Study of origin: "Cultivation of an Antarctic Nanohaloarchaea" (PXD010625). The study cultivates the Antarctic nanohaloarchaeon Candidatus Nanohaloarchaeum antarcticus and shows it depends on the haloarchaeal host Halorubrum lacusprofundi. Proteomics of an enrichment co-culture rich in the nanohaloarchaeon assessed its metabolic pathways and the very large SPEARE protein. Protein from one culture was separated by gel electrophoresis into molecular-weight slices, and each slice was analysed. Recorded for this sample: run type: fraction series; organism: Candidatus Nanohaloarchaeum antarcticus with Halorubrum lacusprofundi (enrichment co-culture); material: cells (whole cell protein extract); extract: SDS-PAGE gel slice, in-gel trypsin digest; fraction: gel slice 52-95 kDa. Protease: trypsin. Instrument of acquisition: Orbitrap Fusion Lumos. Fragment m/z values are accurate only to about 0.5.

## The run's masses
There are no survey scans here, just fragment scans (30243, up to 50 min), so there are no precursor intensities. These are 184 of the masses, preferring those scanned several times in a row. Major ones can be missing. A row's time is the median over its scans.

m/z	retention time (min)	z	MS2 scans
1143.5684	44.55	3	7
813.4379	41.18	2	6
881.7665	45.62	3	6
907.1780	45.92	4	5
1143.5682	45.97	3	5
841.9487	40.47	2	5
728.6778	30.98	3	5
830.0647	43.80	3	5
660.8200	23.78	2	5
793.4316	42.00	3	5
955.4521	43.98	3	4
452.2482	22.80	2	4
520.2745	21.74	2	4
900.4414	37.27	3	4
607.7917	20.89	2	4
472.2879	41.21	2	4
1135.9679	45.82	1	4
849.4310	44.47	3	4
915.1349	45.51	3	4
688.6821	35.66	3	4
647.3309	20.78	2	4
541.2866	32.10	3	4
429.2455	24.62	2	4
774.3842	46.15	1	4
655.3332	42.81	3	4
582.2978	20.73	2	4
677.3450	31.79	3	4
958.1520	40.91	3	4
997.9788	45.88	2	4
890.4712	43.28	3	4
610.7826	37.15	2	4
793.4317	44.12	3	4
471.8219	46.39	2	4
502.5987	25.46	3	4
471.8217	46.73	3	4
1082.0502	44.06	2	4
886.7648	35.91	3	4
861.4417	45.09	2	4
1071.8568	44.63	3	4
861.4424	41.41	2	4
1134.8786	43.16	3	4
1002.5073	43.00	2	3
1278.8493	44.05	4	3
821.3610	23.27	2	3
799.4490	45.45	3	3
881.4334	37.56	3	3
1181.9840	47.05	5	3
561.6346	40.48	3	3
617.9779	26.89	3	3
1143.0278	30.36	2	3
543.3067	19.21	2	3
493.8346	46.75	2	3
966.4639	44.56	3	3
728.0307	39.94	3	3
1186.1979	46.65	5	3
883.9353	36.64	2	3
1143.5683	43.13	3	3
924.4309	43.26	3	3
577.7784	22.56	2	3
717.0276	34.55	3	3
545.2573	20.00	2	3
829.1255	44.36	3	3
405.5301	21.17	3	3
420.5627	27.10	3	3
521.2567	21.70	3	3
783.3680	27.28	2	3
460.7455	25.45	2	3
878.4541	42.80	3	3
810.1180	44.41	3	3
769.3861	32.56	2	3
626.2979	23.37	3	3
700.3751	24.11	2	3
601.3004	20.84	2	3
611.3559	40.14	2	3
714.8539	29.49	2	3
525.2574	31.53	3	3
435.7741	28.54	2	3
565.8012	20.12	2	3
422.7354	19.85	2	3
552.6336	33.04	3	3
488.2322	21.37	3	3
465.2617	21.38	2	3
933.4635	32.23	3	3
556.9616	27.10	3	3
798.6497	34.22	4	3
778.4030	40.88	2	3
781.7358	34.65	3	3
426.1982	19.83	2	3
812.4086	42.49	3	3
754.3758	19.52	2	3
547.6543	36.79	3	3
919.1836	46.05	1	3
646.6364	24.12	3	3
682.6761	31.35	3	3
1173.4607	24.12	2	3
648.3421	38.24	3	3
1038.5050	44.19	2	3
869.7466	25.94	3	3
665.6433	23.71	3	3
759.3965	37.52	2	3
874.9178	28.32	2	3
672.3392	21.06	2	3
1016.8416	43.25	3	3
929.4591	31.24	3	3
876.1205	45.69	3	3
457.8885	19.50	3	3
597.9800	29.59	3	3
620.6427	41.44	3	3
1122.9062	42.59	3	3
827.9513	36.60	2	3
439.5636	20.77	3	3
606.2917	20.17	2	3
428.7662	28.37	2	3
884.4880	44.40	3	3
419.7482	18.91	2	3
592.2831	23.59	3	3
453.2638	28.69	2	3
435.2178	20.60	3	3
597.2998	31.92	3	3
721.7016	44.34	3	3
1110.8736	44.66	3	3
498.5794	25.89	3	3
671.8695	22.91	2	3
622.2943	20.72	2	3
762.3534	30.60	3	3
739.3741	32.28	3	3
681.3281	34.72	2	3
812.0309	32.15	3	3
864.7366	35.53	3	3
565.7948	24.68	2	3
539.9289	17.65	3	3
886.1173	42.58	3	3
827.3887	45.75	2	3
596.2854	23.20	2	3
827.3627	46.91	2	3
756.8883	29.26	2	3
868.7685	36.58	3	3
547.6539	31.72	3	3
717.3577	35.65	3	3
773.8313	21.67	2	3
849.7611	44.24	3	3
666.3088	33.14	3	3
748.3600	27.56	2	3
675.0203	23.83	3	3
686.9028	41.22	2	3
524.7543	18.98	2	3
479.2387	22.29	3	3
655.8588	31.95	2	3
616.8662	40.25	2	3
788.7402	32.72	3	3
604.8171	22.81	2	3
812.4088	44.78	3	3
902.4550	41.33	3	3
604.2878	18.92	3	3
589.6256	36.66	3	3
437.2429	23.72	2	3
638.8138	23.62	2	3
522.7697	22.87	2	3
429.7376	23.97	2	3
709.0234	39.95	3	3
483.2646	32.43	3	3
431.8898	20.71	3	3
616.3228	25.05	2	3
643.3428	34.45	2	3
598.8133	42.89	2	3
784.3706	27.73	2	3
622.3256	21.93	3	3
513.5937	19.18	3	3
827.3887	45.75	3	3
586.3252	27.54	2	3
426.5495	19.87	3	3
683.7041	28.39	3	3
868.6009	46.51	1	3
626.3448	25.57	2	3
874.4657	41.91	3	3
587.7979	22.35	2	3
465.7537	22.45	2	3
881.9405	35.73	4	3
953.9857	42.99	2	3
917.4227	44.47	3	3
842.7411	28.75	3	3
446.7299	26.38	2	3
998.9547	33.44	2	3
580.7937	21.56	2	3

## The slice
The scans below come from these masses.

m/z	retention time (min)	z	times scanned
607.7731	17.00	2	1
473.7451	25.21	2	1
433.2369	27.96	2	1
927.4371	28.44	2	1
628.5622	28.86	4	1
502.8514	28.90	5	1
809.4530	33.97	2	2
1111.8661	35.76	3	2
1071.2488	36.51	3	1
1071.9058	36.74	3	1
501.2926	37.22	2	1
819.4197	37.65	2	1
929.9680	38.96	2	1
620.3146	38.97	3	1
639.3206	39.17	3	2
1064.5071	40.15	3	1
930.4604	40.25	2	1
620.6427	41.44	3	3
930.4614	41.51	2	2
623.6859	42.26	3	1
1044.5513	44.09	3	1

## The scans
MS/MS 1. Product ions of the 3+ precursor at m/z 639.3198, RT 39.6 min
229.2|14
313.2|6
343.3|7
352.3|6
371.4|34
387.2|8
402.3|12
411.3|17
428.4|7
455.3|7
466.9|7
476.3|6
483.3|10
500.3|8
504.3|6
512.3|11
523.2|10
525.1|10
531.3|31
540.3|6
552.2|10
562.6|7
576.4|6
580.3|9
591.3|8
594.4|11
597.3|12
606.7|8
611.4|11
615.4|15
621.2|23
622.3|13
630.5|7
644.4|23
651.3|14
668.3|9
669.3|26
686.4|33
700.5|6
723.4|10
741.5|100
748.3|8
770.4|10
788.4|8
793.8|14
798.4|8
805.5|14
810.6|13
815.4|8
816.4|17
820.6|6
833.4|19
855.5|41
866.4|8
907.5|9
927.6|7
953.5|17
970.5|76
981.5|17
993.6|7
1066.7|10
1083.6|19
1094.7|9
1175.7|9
Peak annotations:
  402.3 y_3 +NLR
  531.3 y_4 +E
  644.4 y_5 +I
  741.5 y_6 +P
  371.4 y_6++
  855.5 y_7 +N
  428.4 y_7++
  970.5 y_8 +D
  1083.6 y_9 +I
  651.3 y_11++ +AF
  793.8 y_14++ +GID
  229.2 b_2 +[Carbamidomethyl]-NG
  387.2 b_4 +TG
  500.3 b_5 +I
  686.4 b_7 +DA
  833.4 b_8 +F
  1175.7 b_11 +IDN
  723.4 y_6-H2O
  953.5 y_8-NH3
  313.2 b_3-NH3
  483.3 b_5-NH3
  597.3 b_6-H2O
  668.3 b_7-H2O
  669.3 b_7-NH3
  816.4 b_8-NH3
Best hit: [Carbamidomethyl]-NGTGIDAFIDNPIENLR
Estimated confidence: 0.70
Not ruled out: anything else [0.30]

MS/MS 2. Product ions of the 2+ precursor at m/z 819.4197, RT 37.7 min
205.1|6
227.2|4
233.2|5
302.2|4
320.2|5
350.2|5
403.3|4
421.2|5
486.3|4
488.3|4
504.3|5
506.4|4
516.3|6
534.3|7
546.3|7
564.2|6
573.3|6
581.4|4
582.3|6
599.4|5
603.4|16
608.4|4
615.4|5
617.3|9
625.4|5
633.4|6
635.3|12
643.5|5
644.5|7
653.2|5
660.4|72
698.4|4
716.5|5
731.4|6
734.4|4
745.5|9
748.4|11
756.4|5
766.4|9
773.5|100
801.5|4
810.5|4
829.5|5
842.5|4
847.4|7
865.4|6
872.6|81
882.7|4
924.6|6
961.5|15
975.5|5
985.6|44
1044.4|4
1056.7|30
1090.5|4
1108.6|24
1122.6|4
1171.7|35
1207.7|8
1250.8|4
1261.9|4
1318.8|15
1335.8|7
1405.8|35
Peak annotations:
  546.3 y_6
  603.4 y_7 +G
  660.4 y_8 +G
  773.5 y_9 +I
  872.6 y_10 +V
  985.6 y_11 +L
  1056.7 y_12 +A
  1171.7 y_13 +D
  1318.8 y_14 +F
  1405.8 y_15 +S
  233.2 b_2 +TM
  320.2 b_3 +S
  582.3 b_5 +FD
  653.2 b_6 +A
  766.4 b_7 +L
  865.4 b_8 +V
  756.4 y_9-NH3
  302.2 b_3-H2O
  564.2 b_5-H2O
  635.3 b_6-H2O
  748.4 b_7-H2O
  847.4 b_8-H2O
  961.5 b_9-NH3
  205.1 a_2
  625.4 a_6
  810.5 precursor-H2O++
Best hit: TMSFDALVIGGGGSGLR
Estimated confidence: 0.99

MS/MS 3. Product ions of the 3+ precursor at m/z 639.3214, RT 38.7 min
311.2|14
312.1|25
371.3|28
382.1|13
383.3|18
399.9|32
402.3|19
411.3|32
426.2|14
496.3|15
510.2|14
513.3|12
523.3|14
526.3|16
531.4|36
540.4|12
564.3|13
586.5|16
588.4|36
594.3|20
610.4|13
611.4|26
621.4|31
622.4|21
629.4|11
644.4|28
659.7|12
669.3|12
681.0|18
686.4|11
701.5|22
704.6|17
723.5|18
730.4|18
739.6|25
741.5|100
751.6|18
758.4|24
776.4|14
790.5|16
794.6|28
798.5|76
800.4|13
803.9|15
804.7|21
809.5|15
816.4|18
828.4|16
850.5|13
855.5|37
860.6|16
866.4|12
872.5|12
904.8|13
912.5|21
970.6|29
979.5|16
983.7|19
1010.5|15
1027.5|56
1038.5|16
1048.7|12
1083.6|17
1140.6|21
Peak annotations:
  402.3 y_3 +NLR
  644.4 y_5 +IE
  741.5 y_6 +P
  371.3 y_6++
  855.5 y_7 +N
  1027.5 y_8 +D[Carbamidomethyl]
  1140.6 y_9 +I
  629.4 b_7
  776.4 b_8 +F
  588.4 b_11++ +ID[Carbamidomethyl]N
  513.3 y_4-H2O
  723.5 y_6-H2O
  1010.5 y_8-NH3
  312.1 b_4-H2O
  426.2 b_5-NH3
  531.4 y_4 or b_10++
Best hit: NGTGIDAFID[Carbamidomethyl]NPIENLR
Estimated confidence: 0.65
Not ruled out: NGTGIDAFIDNPIE[Carbamidomethyl]NLR [0.05]; anything else [0.30]
The site of the modification is ambiguous.

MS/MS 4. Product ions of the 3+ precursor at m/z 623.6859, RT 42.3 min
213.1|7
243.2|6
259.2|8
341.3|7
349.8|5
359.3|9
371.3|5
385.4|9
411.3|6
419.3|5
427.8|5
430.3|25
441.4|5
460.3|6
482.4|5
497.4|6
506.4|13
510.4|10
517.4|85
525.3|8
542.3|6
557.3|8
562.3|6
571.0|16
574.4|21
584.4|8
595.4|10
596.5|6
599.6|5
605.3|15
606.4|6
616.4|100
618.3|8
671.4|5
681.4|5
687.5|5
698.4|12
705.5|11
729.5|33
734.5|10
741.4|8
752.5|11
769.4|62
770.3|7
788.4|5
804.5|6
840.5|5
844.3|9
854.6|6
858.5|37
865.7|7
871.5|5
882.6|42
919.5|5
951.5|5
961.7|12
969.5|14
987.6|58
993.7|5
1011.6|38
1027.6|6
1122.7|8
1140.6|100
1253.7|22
Peak annotations:
  359.3 y_3 +IAR
  430.3 y_4 +A
  517.4 y_5 +S
  259.2 y_5++
  616.4 y_6 +V
  729.5 y_7 +I
  858.5 y_8 +E
  987.6 y_9 +E
  584.4 b_5
  698.4 b_6 +N
  349.8 b_6++
  769.4 b_7 +A
  385.4 b_7++
  882.6 b_8 +I
  1011.6 b_9 +E
  506.4 b_9++
  1140.6 b_10 +E
  571.0 b_10++
  1253.7 b_11 +I
  681.4 b_6-NH3
  752.5 b_7-NH3
  497.4 b_9-H2O++
  1122.7 b_10-H2O
  741.4 a_7
  770.3 b_7 isotope
Best hit: KVINENAIEEIVSAIAR
Estimated confidence: 0.99

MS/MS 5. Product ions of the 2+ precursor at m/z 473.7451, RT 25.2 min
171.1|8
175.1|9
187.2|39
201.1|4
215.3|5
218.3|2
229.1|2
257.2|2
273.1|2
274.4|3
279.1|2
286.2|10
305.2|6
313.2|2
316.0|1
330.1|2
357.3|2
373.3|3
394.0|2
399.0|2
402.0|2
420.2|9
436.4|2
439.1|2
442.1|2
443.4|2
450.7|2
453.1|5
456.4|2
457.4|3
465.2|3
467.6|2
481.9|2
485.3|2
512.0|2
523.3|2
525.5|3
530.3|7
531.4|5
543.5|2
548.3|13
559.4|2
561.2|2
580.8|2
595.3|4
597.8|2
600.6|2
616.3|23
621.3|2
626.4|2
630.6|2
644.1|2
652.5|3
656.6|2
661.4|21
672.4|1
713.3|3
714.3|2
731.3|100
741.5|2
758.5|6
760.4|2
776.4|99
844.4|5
Peak annotations:
  305.2 y_3 +SAK
  420.2 y_4 +D
  548.3 y_5 +Q
  661.4 y_6 +L
  776.4 y_7 +D
  171.1 b_2 +GI
  286.2 b_3 +D
  201.1 y_2-NH3
  530.3 y_5-H2O
  758.5 y_7-H2O
Best hit: GIDLQDSAK
Estimated confidence: 0.99

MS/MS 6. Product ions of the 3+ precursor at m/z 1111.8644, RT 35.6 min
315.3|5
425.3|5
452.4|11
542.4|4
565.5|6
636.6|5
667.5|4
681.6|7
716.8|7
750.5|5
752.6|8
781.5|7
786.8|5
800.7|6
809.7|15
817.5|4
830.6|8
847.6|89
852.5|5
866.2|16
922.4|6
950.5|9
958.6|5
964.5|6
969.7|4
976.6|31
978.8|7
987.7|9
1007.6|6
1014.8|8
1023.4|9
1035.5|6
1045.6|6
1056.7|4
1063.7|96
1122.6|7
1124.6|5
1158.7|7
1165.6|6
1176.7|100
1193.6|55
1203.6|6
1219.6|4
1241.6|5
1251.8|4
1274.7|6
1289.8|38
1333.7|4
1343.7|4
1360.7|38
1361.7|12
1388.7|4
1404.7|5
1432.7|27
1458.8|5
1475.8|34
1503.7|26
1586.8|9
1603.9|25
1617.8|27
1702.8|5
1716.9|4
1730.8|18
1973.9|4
Peak annotations: no ion series assigned
Best hit: no peptide assigned

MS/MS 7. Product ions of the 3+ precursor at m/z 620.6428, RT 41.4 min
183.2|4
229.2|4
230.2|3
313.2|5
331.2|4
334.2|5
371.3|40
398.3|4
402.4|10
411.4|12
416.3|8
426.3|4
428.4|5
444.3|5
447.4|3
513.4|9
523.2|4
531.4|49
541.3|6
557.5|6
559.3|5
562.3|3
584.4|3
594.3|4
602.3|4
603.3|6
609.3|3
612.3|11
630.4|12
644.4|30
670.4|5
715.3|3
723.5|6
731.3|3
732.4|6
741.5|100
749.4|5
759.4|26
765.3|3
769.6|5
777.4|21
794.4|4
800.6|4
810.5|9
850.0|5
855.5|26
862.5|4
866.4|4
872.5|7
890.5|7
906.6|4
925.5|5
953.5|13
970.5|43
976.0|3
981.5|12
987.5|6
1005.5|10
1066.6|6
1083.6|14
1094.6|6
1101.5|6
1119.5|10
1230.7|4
Peak annotations:
  402.4 y_3 +NLR
  531.4 y_4 +E
  644.4 y_5 +I
  741.5 y_6 +P
  371.3 y_6++
  855.5 y_7 +N
  428.4 y_7++
  970.5 y_8 +D
  1083.6 y_9 +I
  1230.7 y_10 +F
  331.2 b_4
  444.3 b_5 +I
  559.3 b_6 +D
  630.4 b_7 +A
  777.4 b_8 +F
  890.5 b_9 +I
  1005.5 b_10 +D
  1119.5 b_11 +N
  513.4 y_4-H2O
  723.5 y_6-H2O
  953.5 y_8-NH3
  1066.6 y_9-NH3
  313.2 b_4-H2O
  426.3 b_5-H2O
  541.3 b_6-H2O
  612.3 b_7-H2O
  759.4 b_8-H2O
  872.5 b_9-H2O
  987.5 b_10-H2O
  1101.5 b_11-H2O
  602.3 a_7
Best hit: N[Deamidated]GTGIDAFIDNPIENLR
Estimated confidence: 0.95

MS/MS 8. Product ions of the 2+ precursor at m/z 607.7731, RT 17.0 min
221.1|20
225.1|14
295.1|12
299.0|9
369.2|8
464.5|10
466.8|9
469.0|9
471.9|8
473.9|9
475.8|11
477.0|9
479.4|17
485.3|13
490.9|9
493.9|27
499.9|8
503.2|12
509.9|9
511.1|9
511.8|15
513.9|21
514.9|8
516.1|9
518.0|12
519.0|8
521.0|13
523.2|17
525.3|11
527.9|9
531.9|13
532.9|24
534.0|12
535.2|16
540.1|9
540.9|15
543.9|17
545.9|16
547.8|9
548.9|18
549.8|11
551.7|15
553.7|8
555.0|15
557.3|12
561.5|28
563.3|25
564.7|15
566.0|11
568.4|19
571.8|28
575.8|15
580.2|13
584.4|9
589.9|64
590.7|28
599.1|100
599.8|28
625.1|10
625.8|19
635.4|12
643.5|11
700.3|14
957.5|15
Peak annotations:
  563.3 y_5
  700.3 y_6 +H
  957.5 y_9 +AGE
  479.4 y_9++
  543.9 y_10++ +E
  369.2 b_4-NH3
  599.1 precursor-H2O++
Best hit: QEAGEHGTETR
Estimated confidence: 0.55
Not ruled out: anything else [0.45]

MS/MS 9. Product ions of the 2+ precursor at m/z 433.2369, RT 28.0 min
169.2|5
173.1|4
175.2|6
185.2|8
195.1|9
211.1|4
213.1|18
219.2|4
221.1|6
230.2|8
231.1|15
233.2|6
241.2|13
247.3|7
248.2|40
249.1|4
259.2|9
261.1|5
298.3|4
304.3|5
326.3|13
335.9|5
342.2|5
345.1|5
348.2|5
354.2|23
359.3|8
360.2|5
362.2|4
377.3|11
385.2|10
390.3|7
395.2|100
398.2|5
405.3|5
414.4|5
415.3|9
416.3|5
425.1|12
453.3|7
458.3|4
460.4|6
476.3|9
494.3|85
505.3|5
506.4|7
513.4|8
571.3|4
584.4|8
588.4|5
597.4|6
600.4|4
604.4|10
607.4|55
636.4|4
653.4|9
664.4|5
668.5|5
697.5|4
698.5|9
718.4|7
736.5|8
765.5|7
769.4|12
Peak annotations:
  248.2 y_2 +TK
  395.2 y_3 +F
  494.3 y_4 +V
  607.4 y_5 +I
  736.5 y_6 +E
  259.2 b_2 +EE
  230.2 y_2-H2O
  377.3 y_3-H2O
  476.3 y_4-H2O
  718.4 y_6-H2O
  241.2 b_2-H2O
  354.2 b_3-H2O
  453.3 b_4-H2O
  231.1 a_2 or y_2-NH3
Best hit: EEIVFTK
Estimated confidence: 0.90

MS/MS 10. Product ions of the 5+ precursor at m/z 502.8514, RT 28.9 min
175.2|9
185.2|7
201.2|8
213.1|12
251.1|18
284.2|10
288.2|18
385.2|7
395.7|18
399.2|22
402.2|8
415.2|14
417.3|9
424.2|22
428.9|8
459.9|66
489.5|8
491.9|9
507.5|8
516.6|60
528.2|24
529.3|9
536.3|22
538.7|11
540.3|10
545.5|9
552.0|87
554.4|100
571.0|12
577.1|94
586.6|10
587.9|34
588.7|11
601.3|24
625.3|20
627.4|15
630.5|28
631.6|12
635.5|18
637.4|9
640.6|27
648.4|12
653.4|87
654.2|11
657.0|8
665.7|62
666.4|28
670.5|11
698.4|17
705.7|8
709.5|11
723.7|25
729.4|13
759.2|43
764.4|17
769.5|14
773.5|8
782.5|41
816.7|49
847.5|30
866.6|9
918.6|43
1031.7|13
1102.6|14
Peak annotations:
  175.2 y_1 +R
  288.2 y_2 +I
  417.3 y_3 +E
  847.5 y_7
  918.6 y_8 +A
  459.9 y_8++
  1031.7 y_9 +I
  516.6 y_9++
  1102.6 y_10 +A
  552.0 y_10++
  601.3 y_11++ +V
  665.7 y_12++ +E
  723.7 y_13++ +D
  759.2 y_14++ +A
  816.7 y_15++ +D
  577.1 y_16+++ +P
  251.1 b_2 +IH
  782.5 b_7
  773.5 y_6-NH3
  507.5 y_9-H2O++
  657.0 y_12-H2O++
  764.4 b_7-H2O
  625.3 a_6
  536.3 b_5-H2O or y_4-H2O
  554.4 y_4 or b_5
  653.4 b_6 or y_5
Best hit: IHTSDVEPDADEVAIAGHVHEIR
Estimated confidence: 0.99

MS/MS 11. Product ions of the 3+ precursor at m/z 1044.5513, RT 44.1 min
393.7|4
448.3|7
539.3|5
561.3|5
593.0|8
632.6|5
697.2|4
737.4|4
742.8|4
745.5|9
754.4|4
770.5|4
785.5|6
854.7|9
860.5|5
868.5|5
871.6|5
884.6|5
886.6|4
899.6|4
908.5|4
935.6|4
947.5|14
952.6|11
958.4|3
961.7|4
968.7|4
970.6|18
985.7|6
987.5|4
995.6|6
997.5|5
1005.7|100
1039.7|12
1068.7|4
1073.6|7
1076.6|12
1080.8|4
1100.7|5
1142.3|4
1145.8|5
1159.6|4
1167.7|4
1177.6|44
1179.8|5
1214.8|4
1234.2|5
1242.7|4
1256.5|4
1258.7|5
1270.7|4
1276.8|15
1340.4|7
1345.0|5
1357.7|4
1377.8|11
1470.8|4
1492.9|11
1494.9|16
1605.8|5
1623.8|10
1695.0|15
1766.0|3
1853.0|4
Peak annotations:
  448.3 y_4
  561.3 y_5 +I
  745.5 y_7 +LA
  860.5 y_8 +D
  947.5 y_9 +S
  1076.6 y_10 +E
  1177.6 y_11 +T
  1276.8 y_12 +V
  1377.8 y_13 +T
  1492.9 y_14 +D
  1623.8 y_15 +M
  1695.0 y_16 +A
  1766.0 y_17 +A
  1853.0 y_18 +S
  770.5 b_7
  871.6 b_8 +T
  970.6 b_9 +V
  1159.6 y_11-H2O
  1258.7 y_12-H2O
  1605.8 y_15-H2O
  1005.7 y_29-H2O+++
  952.6 b_9-H2O
  1039.7 a_10
Best hit: VSKNVELTVPVLSAAMDTVTESDLAIAMAR
Estimated confidence: 0.99

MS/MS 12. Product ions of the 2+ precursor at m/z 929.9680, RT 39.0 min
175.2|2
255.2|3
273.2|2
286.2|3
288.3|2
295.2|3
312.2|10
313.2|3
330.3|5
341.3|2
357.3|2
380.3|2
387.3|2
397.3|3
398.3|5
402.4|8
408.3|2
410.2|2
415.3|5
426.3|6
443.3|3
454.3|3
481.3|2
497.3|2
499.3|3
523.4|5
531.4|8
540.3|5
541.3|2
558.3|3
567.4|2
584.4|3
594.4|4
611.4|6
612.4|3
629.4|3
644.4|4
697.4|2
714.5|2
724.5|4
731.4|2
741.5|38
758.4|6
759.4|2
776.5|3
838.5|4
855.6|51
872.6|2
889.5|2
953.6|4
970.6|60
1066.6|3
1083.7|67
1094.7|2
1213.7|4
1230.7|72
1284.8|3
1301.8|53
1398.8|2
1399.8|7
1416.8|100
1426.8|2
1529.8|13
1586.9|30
Compared with scan 7, this peptide measures about 0.99 Da lighter. The peaks in common include that scan's y_3, y_4, y_5, y_6, y_7, y_8, y_9 and y_10.
Peak annotations:
  175.2 y_1 +R
  288.3 y_2 +L
  402.4 y_3 +N
  531.4 y_4 +E
  644.4 y_5 +I
  741.5 y_6 +P
  855.6 y_7 +N
  970.6 y_8 +D
  1083.7 y_9 +I
  1230.7 y_10 +F
  1301.8 y_11 +A
  1416.8 y_12 +D
  1529.8 y_13 +I
  1586.9 y_14 +G
  273.2 b_3 +NGT
  330.3 b_4 +G
  443.3 b_5 +I
  558.3 b_6 +D
  629.4 b_7 +A
  776.5 b_8 +F
  889.5 b_9 +I
  724.5 y_6-NH3
  838.5 y_7-NH3
  953.6 y_8-NH3
  1066.6 y_9-NH3
  1213.7 y_10-NH3
  1284.8 y_11-NH3
  1398.8 y_12-H2O
  1399.8 y_12-NH3
  255.2 b_3-H2O
  312.2 b_4-H2O
  426.3 b_5-NH3
  540.3 b_6-H2O
  611.4 b_7-H2O
  758.4 b_8-H2O
  872.6 b_9-NH3
  415.3 a_5
Best hit: NGTGIDAFIDNPIENLR
Estimated confidence: 0.99

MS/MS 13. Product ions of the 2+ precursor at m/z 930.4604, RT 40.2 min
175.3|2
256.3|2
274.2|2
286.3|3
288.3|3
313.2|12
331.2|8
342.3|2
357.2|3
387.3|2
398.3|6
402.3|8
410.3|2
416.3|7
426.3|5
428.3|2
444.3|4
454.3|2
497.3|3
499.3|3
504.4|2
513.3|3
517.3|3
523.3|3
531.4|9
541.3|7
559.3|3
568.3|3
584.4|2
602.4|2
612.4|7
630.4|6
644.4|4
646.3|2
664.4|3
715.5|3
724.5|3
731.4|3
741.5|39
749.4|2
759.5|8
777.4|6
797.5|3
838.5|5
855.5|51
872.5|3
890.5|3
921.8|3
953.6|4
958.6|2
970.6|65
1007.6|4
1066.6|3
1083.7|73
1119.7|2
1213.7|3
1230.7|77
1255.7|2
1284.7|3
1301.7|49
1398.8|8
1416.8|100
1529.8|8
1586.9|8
Same neutral mass as scan 7, in a different charge state. Recurring here: scan 7's y_3, y_4, y_5, y_6, y_7, y_8, y_9 and y_10.
Peak annotations:
  175.3 y_1 +R
  288.3 y_2 +L
  402.3 y_3 +N
  531.4 y_4 +E
  644.4 y_5 +I
  741.5 y_6 +P
  855.5 y_7 +N
  970.6 y_8 +D
  1083.7 y_9 +I
  1230.7 y_10 +F
  1301.7 y_11 +A
  1416.8 y_12 +D
  1529.8 y_13 +I
  1586.9 y_14 +G
  274.2 b_3 +N[Deamidated]GT
  331.2 b_4 +G
  444.3 b_5 +I
  559.3 b_6 +D
  630.4 b_7 +A
  777.4 b_8 +F
  890.5 b_9 +I
  1119.7 b_11 +DN
  513.3 y_4-H2O
  724.5 y_6-NH3
  838.5 y_7-NH3
  953.6 y_8-NH3
  1066.6 y_9-NH3
  1213.7 y_10-NH3
  1284.7 y_11-NH3
  1398.8 y_12-H2O
  256.3 b_3-H2O
  313.2 b_4-H2O
  426.3 b_5-H2O
  541.3 b_6-H2O
  612.4 b_7-H2O
  759.5 b_8-H2O
  872.5 b_9-H2O
  416.3 a_5
  602.4 a_7
  749.4 a_8
Best hit: N[Deamidated]GTGIDAFIDNPIENLR
Estimated confidence: 0.98

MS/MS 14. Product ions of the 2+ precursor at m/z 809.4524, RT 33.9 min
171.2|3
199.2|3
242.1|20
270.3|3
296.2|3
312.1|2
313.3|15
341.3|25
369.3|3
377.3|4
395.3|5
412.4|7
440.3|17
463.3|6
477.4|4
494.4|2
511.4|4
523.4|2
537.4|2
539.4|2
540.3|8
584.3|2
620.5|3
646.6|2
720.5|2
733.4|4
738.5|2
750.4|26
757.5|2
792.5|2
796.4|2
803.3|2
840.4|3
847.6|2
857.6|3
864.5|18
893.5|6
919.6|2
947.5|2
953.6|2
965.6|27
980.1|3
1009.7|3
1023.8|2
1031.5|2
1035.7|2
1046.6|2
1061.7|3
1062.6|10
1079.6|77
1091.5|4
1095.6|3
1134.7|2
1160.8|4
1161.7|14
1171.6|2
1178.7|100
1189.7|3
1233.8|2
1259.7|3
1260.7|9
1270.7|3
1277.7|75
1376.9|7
Peak annotations:
  377.3 y_3 +TTR
  540.3 y_4 +Y
  750.4 y_6 +PL
  864.5 y_7 +N
  1079.6 y_9 +NT
  1178.7 y_10 +V
  1277.7 y_11 +V
  1376.9 y_12 +V
  242.1 b_3 +AGL
  341.3 b_4 +V
  440.3 b_5 +V
  539.4 b_6 +V
  733.4 y_6-NH3
  847.6 y_7-NH3
  1062.6 y_9-NH3
  1160.8 y_10-H2O
  1161.7 y_10-NH3
  1259.7 y_11-H2O
  1260.7 y_11-NH3
  313.3 a_4
  412.4 a_5
  511.4 a_6
  965.6 y_8 or b_10
Best hit: AGLVVVNTNPLYTTR
Estimated confidence: 0.99

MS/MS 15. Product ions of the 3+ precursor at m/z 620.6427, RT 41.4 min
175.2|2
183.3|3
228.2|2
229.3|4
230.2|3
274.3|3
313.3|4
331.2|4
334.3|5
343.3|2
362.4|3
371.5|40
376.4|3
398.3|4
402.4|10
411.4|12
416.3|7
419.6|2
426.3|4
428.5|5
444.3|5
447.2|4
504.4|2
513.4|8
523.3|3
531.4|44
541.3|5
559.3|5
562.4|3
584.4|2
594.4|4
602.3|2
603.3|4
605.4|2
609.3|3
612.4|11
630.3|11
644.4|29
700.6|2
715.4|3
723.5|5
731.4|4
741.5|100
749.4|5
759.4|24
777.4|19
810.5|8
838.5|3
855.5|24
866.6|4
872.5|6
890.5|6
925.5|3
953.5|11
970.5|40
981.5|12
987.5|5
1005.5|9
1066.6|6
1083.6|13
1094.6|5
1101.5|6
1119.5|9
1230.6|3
Same neutral mass as scan 13, at another charge. Recurring here: scan 13's y_3, y_4, y_5, y_6, y_7, y_8, y_9 and y_10.
Peak annotations:
  175.2 y_1 +R
  402.4 y_3 +NL
  531.4 y_4 +E
  644.4 y_5 +I
  741.5 y_6 +P
  371.5 y_6++
  855.5 y_7 +N
  970.5 y_8 +D
  1083.6 y_9 +I
  1230.6 y_10 +F
  274.3 b_3 +N[Deamidated]GT
  331.2 b_4 +G
  444.3 b_5 +I
  559.3 b_6 +D
  630.3 b_7 +A
  777.4 b_8 +F
  890.5 b_9 +I
  1005.5 b_10 +D
  1119.5 b_11 +N
  513.4 y_4-H2O
  723.5 y_6-H2O
  838.5 y_7-NH3
  953.5 y_8-NH3
  1066.6 y_9-NH3
  426.3 b_5-H2O
  541.3 b_6-H2O
  612.4 b_7-H2O
  759.4 b_8-H2O
  872.5 b_9-H2O
  987.5 b_10-H2O
  1101.5 b_11-H2O
  602.3 a_7
Best hit: N[Deamidated]GTGIDAFIDNPIENLR
Estimated confidence: 0.98

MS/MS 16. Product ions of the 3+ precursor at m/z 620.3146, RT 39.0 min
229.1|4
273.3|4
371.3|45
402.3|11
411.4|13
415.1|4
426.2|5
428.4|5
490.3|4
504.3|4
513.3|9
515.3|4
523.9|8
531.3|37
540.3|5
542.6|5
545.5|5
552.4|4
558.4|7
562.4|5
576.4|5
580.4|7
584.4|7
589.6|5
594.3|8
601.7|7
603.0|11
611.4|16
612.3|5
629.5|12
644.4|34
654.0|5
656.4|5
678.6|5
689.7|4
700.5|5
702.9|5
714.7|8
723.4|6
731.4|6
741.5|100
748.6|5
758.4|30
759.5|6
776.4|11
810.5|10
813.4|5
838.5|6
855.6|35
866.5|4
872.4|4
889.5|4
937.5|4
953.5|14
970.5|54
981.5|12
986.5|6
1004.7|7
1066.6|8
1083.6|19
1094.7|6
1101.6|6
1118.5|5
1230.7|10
Same neutral mass as scan 12, at another charge and at about the same time. The peaks in common include scan 12's y_3, y_4, y_5, y_6, y_7, y_8, y_9 and y_10.
Peak annotations:
  402.3 y_3 +NLR
  531.3 y_4 +E
  644.4 y_5 +I
  741.5 y_6 +P
  371.3 y_6++
  855.6 y_7 +N
  428.4 y_7++
  970.5 y_8 +D
  1083.6 y_9 +I
  1230.7 y_10 +F
  558.4 b_6
  629.5 b_7 +A
  776.4 b_8 +F
  889.5 b_9 +I
  1118.5 b_11 +DN
  513.3 y_4-H2O
  723.4 y_6-H2O
  838.5 y_7-NH3
  953.5 y_8-NH3
  1066.6 y_9-NH3
  426.2 b_5-NH3
  540.3 b_6-H2O
  758.4 b_8-H2O
  872.4 b_9-NH3
  986.5 b_10-H2O
  759.5 b_8-H2O isotope
Best hit: NGTGIDAFIDNPIENLR
Estimated confidence: 0.99

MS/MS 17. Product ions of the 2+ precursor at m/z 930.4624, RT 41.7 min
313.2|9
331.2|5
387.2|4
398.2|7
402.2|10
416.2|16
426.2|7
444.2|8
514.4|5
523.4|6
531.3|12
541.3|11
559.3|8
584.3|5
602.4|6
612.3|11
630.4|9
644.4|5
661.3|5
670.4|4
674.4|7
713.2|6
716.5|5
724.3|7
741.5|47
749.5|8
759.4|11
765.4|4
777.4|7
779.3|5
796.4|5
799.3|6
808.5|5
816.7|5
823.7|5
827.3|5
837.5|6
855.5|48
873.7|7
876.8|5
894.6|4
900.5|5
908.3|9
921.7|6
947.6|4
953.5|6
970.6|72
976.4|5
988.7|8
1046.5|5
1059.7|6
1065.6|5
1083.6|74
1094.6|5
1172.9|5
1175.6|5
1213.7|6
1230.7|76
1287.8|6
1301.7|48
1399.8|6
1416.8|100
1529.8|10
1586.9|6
The same neutral mass as scan 7, at another charge and at about the same time. Recurring here: that scan's y_3, y_4, y_5, y_6, y_7, y_8, y_9 and y_10.
Peak annotations:
  402.2 y_3 +NLR
  531.3 y_4 +E
  644.4 y_5 +I
  741.5 y_6 +P
  855.5 y_7 +N
  970.6 y_8 +D
  1083.6 y_9 +I
  1230.7 y_10 +F
  1301.7 y_11 +A
  1416.8 y_12 +D
  1529.8 y_13 +I
  765.4 y_13++
  1586.9 y_14 +G
  331.2 b_4
  444.2 b_5 +I
  559.3 b_6 +D
  630.4 b_7 +A
  777.4 b_8 +F
  514.4 y_4-NH3
  724.3 y_6-NH3
  837.5 y_7-H2O
  953.5 y_8-NH3
  1065.6 y_9-H2O
  1213.7 y_10-NH3
  1399.8 y_12-NH3
  313.2 b_4-H2O
  426.2 b_5-H2O
  541.3 b_6-H2O
  612.3 b_7-H2O
  759.4 b_8-H2O
  416.2 a_5
  602.4 a_7
  921.7 precursor-H2O++
Best hit: N[Deamidated]GTGIDAFIDNPIENLR
Estimated confidence: 0.90

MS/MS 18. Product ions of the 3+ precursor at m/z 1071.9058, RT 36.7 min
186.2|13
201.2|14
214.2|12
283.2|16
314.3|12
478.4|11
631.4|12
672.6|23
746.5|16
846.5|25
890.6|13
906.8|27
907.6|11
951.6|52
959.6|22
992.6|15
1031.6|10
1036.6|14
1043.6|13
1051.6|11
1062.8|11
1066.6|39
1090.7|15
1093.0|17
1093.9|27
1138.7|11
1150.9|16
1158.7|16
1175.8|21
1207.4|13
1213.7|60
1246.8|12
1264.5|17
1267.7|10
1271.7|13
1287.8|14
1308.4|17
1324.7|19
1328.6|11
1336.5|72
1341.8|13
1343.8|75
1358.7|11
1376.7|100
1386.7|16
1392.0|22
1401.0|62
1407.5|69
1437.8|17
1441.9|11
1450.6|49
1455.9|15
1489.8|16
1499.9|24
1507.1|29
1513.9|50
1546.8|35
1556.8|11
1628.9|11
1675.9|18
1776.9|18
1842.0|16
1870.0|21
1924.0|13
Peak annotations:
  846.5 y_8
  959.6 y_9 +I
  1175.8 y_11 +TD
  1246.8 y_12 +A
  1343.8 y_13 +P
  672.6 y_13++
  1513.9 y_15 +GI
  1628.9 y_16 +N[Deamidated]
  1093.0 y_21++
  1150.9 y_22++ +D
  1207.4 y_23++ +L
  1264.5 y_24++ +N
  1336.5 y_26++ +GS
  1401.0 y_27++ +E
  1450.6 y_28++ +V
  1507.1 y_29++ +I
  201.2 b_2 +TV
  314.3 b_3 +I
  1455.9 b_14
  1870.0 b_18
  1392.0 y_27-H2O++
  1324.7 b_13-H2O
  1437.8 b_14-H2O
  1158.7 y_11-NH3 or a_12
Best hit: TVIVEGSNLDGTRIEN[Deamidated]GIPATDISTSVIAIR as its M+1 isotope
Estimated confidence: 0.90

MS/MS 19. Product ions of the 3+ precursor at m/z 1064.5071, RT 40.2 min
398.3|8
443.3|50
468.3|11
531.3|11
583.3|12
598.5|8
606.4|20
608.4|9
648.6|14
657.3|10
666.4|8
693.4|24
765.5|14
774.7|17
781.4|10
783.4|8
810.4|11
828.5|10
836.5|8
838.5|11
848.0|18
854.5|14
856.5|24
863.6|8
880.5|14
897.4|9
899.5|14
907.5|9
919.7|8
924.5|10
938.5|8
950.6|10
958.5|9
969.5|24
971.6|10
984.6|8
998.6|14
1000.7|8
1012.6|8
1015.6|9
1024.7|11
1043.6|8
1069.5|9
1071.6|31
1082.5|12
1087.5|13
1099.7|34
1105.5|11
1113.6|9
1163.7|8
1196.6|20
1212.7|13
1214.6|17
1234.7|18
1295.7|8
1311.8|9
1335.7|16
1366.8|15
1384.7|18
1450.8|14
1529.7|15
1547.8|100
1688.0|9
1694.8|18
Peak annotations:
  443.3 y_5
  606.4 y_6 +Y
  693.4 y_7 +S
  856.5 y_8 +Y
  1071.6 y_10 +TN
  1234.7 y_11 +Y
  1335.7 y_12 +T
  1450.8 y_13 +D
  1547.8 y_14 +P
  1694.8 y_15 +F
  848.0 y_15++
  531.3 b_6
  828.5 b_9 +PAE
  899.5 b_10 +A
  998.6 b_11 +V
  1113.6 b_12 +D
  1214.6 b_13 +T
  1384.7 b_15 +VA
  838.5 y_8-H2O
  1529.7 y_14-H2O
  398.3 b_5-H2O
  810.4 b_9-H2O
  1196.6 b_13-H2O
  1295.7 b_14-H2O
Best hit: GGSTIDPAEAVDTVALFPDTYTNYSYPAAGK
Estimated confidence: 0.99

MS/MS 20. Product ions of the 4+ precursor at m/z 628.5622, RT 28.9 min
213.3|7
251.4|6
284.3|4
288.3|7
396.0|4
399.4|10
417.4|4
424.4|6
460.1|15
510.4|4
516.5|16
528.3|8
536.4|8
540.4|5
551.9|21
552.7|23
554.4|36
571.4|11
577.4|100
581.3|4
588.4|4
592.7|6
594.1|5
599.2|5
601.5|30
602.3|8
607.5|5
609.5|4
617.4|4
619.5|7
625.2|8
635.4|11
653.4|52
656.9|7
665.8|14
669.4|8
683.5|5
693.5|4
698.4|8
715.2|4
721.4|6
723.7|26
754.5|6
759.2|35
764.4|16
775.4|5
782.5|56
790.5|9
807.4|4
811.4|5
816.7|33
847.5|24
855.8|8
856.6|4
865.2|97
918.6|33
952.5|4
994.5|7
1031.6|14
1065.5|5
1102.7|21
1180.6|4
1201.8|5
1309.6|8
Peak annotations:
  288.3 y_2 +IR
  417.4 y_3 +E
  554.4 y_4 +H
  790.5 y_6 +HV
  847.5 y_7 +G
  424.4 y_7++
  918.6 y_8 +A
  460.1 y_8++
  1031.6 y_9 +I
  516.5 y_9++
  1102.7 y_10 +A
  551.9 y_10++
  1201.8 y_11 +V
  601.5 y_11++
  665.8 y_12++ +E
  723.7 y_13++ +D
  759.2 y_14++ +A
  816.7 y_15++ +D
  865.2 y_16++ +P
  577.4 y_16+++
  251.4 b_2 +IH
  782.5 b_7
  994.5 b_9 +PD
  1065.5 b_10 +A
  1180.6 b_11 +D
  1309.6 b_12 +E
  399.4 y_3-H2O
  656.9 y_12-H2O++
  764.4 b_7-H2O
  635.4 b_6-H2O or y_5-H2O
  653.4 y_5 or b_6
Best hit: IHTSDVEPDADEVAIAGHVHEIR as its M+1 isotope
Estimated confidence: 0.99

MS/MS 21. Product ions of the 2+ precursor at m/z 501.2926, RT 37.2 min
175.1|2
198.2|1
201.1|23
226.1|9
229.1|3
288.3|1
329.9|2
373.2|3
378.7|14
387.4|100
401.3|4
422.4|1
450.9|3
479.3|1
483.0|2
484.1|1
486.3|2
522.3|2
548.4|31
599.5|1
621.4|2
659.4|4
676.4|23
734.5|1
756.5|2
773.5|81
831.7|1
Peak annotations:
  175.1 y_1 +R
  401.3 y_3 +LL
  548.4 y_4 +F
  676.4 y_5 +Q
  773.5 y_6 +P
  387.4 y_6++
  229.1 b_2 +DI
  659.4 y_5-NH3
  201.1 a_2
  378.7 y_6-NH3++ or y_6-H2O++
Best hit: DIPQFLLR
Estimated confidence: 0.98

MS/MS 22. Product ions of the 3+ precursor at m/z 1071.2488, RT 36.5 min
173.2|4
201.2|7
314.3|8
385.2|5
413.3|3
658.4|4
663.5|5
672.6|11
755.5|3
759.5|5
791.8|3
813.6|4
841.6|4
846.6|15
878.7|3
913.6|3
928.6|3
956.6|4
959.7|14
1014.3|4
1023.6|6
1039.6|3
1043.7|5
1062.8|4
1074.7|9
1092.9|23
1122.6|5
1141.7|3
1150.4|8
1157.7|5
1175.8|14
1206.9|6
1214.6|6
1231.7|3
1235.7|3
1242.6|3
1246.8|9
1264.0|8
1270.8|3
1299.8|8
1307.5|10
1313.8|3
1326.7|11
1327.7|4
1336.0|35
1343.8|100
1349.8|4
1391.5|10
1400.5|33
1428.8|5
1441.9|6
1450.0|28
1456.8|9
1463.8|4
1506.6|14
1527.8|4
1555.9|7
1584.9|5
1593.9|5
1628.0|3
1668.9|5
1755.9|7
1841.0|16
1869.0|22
Peak annotations:
  759.5 y_7
  846.6 y_8 +S
  959.7 y_9 +I
  1074.7 y_10 +D
  1175.8 y_11 +T
  1246.8 y_12 +A
  1343.8 y_13 +P
  672.6 y_13++
  1456.8 y_14 +I
  1628.0 y_16 +NG
  1092.9 y_21++
  1150.4 y_22++ +D
  1206.9 y_23++ +L
  1264.0 y_24++ +N
  1307.5 y_25++ +S
  1336.0 y_26++ +G
  1400.5 y_27++ +E
  1450.0 y_28++ +V
  1506.6 y_29++ +I
  1555.9 y_30++ +V
  201.2 b_2 +TV
  314.3 b_3 +I
  413.3 b_4 +V
  913.6 b_9
  1584.9 b_15
  1755.9 b_17 +NG
  878.7 b_17++
  1869.0 b_18 +I
  1157.7 y_11-H2O
  1391.5 y_27-H2O++
  173.2 a_2
  1841.0 a_18
  1326.7 y_13-NH3 or y_26-H2O++
Best hit: TVIVEGSNLDGTRIENGIPATDISTSVIAIR
Estimated confidence: 0.99

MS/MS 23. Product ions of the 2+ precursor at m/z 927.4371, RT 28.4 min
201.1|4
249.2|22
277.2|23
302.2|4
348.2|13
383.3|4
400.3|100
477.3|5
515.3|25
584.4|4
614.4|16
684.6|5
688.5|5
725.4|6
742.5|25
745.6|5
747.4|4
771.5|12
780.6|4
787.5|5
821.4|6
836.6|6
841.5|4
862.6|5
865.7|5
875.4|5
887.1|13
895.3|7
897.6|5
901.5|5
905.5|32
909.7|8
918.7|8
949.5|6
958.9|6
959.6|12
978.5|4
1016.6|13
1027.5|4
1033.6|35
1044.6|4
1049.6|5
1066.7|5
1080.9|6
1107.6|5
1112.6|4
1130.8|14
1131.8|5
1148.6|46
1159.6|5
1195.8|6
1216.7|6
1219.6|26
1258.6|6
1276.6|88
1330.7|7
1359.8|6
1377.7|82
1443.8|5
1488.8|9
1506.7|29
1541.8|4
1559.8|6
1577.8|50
Peak annotations:
  400.3 y_4
  515.3 y_5 +D
  614.4 y_6 +V
  742.5 y_7 +Q
  905.5 y_8 +Y
  1033.6 y_9 +Q
  1148.6 y_10 +D
  1219.6 y_11 +A
  1276.6 y_12 +G
  1377.7 y_13 +T
  1506.7 y_14 +E
  1577.8 y_15 +A
  277.2 b_2 +YL
  348.2 b_3 +A
  477.3 b_4 +E
  821.4 b_8
  949.5 b_9 +Q
  1112.6 b_10 +Y
  383.3 y_4-NH3
  725.4 y_7-NH3
  1016.6 y_9-NH3
  1258.6 y_12-H2O
  1359.8 y_13-H2O
  1488.8 y_14-H2O
  1559.8 y_15-H2O
  249.2 a_2
  918.7 precursor-H2O++
Best hit: YLAETGADQYQVDPAGR
Estimated confidence: 0.99

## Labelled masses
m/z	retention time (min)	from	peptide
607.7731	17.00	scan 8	QEAGEHGTETR (uncertain)
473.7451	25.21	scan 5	GIDLQDSAK
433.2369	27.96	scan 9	EEIVFTK
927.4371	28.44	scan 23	YLAETGADQYQVDPAGR
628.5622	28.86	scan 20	IHTSDVEPDADEVAIAGHVHEIR as its M+1 isotope
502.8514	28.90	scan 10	IHTSDVEPDADEVAIAGHVHEIR
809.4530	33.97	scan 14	AGLVVVNTNPLYTTR
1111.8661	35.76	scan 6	unassigned
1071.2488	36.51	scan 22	TVIVEGSNLDGTRIENGIPATDISTSVIAIR
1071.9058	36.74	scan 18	TVIVEGSNLDGTRIEN[Deamidated]GIPATDISTSVIAIR as its M+1 isotope
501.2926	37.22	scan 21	DIPQFLLR
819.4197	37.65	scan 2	TMSFDALVIGGGGSGLR
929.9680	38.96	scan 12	NGTGIDAFIDNPIENLR
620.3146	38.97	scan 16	NGTGIDAFIDNPIENLR
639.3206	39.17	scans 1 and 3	[Carbamidomethyl]-NGTGIDAFIDNPIENLR (uncertain)
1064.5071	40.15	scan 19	GGSTIDPAEAVDTVALFPDTYTNYSYPAAGK
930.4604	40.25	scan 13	N[Deamidated]GTGIDAFIDNPIENLR
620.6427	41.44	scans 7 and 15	N[Deamidated]GTGIDAFIDNPIENLR
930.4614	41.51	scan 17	N[Deamidated]GTGIDAFIDNPIENLR
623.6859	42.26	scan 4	KVINENAIEEIVSAIAR
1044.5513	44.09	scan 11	VSKNVELTVPVLSAAMDTVTESDLAIAMAR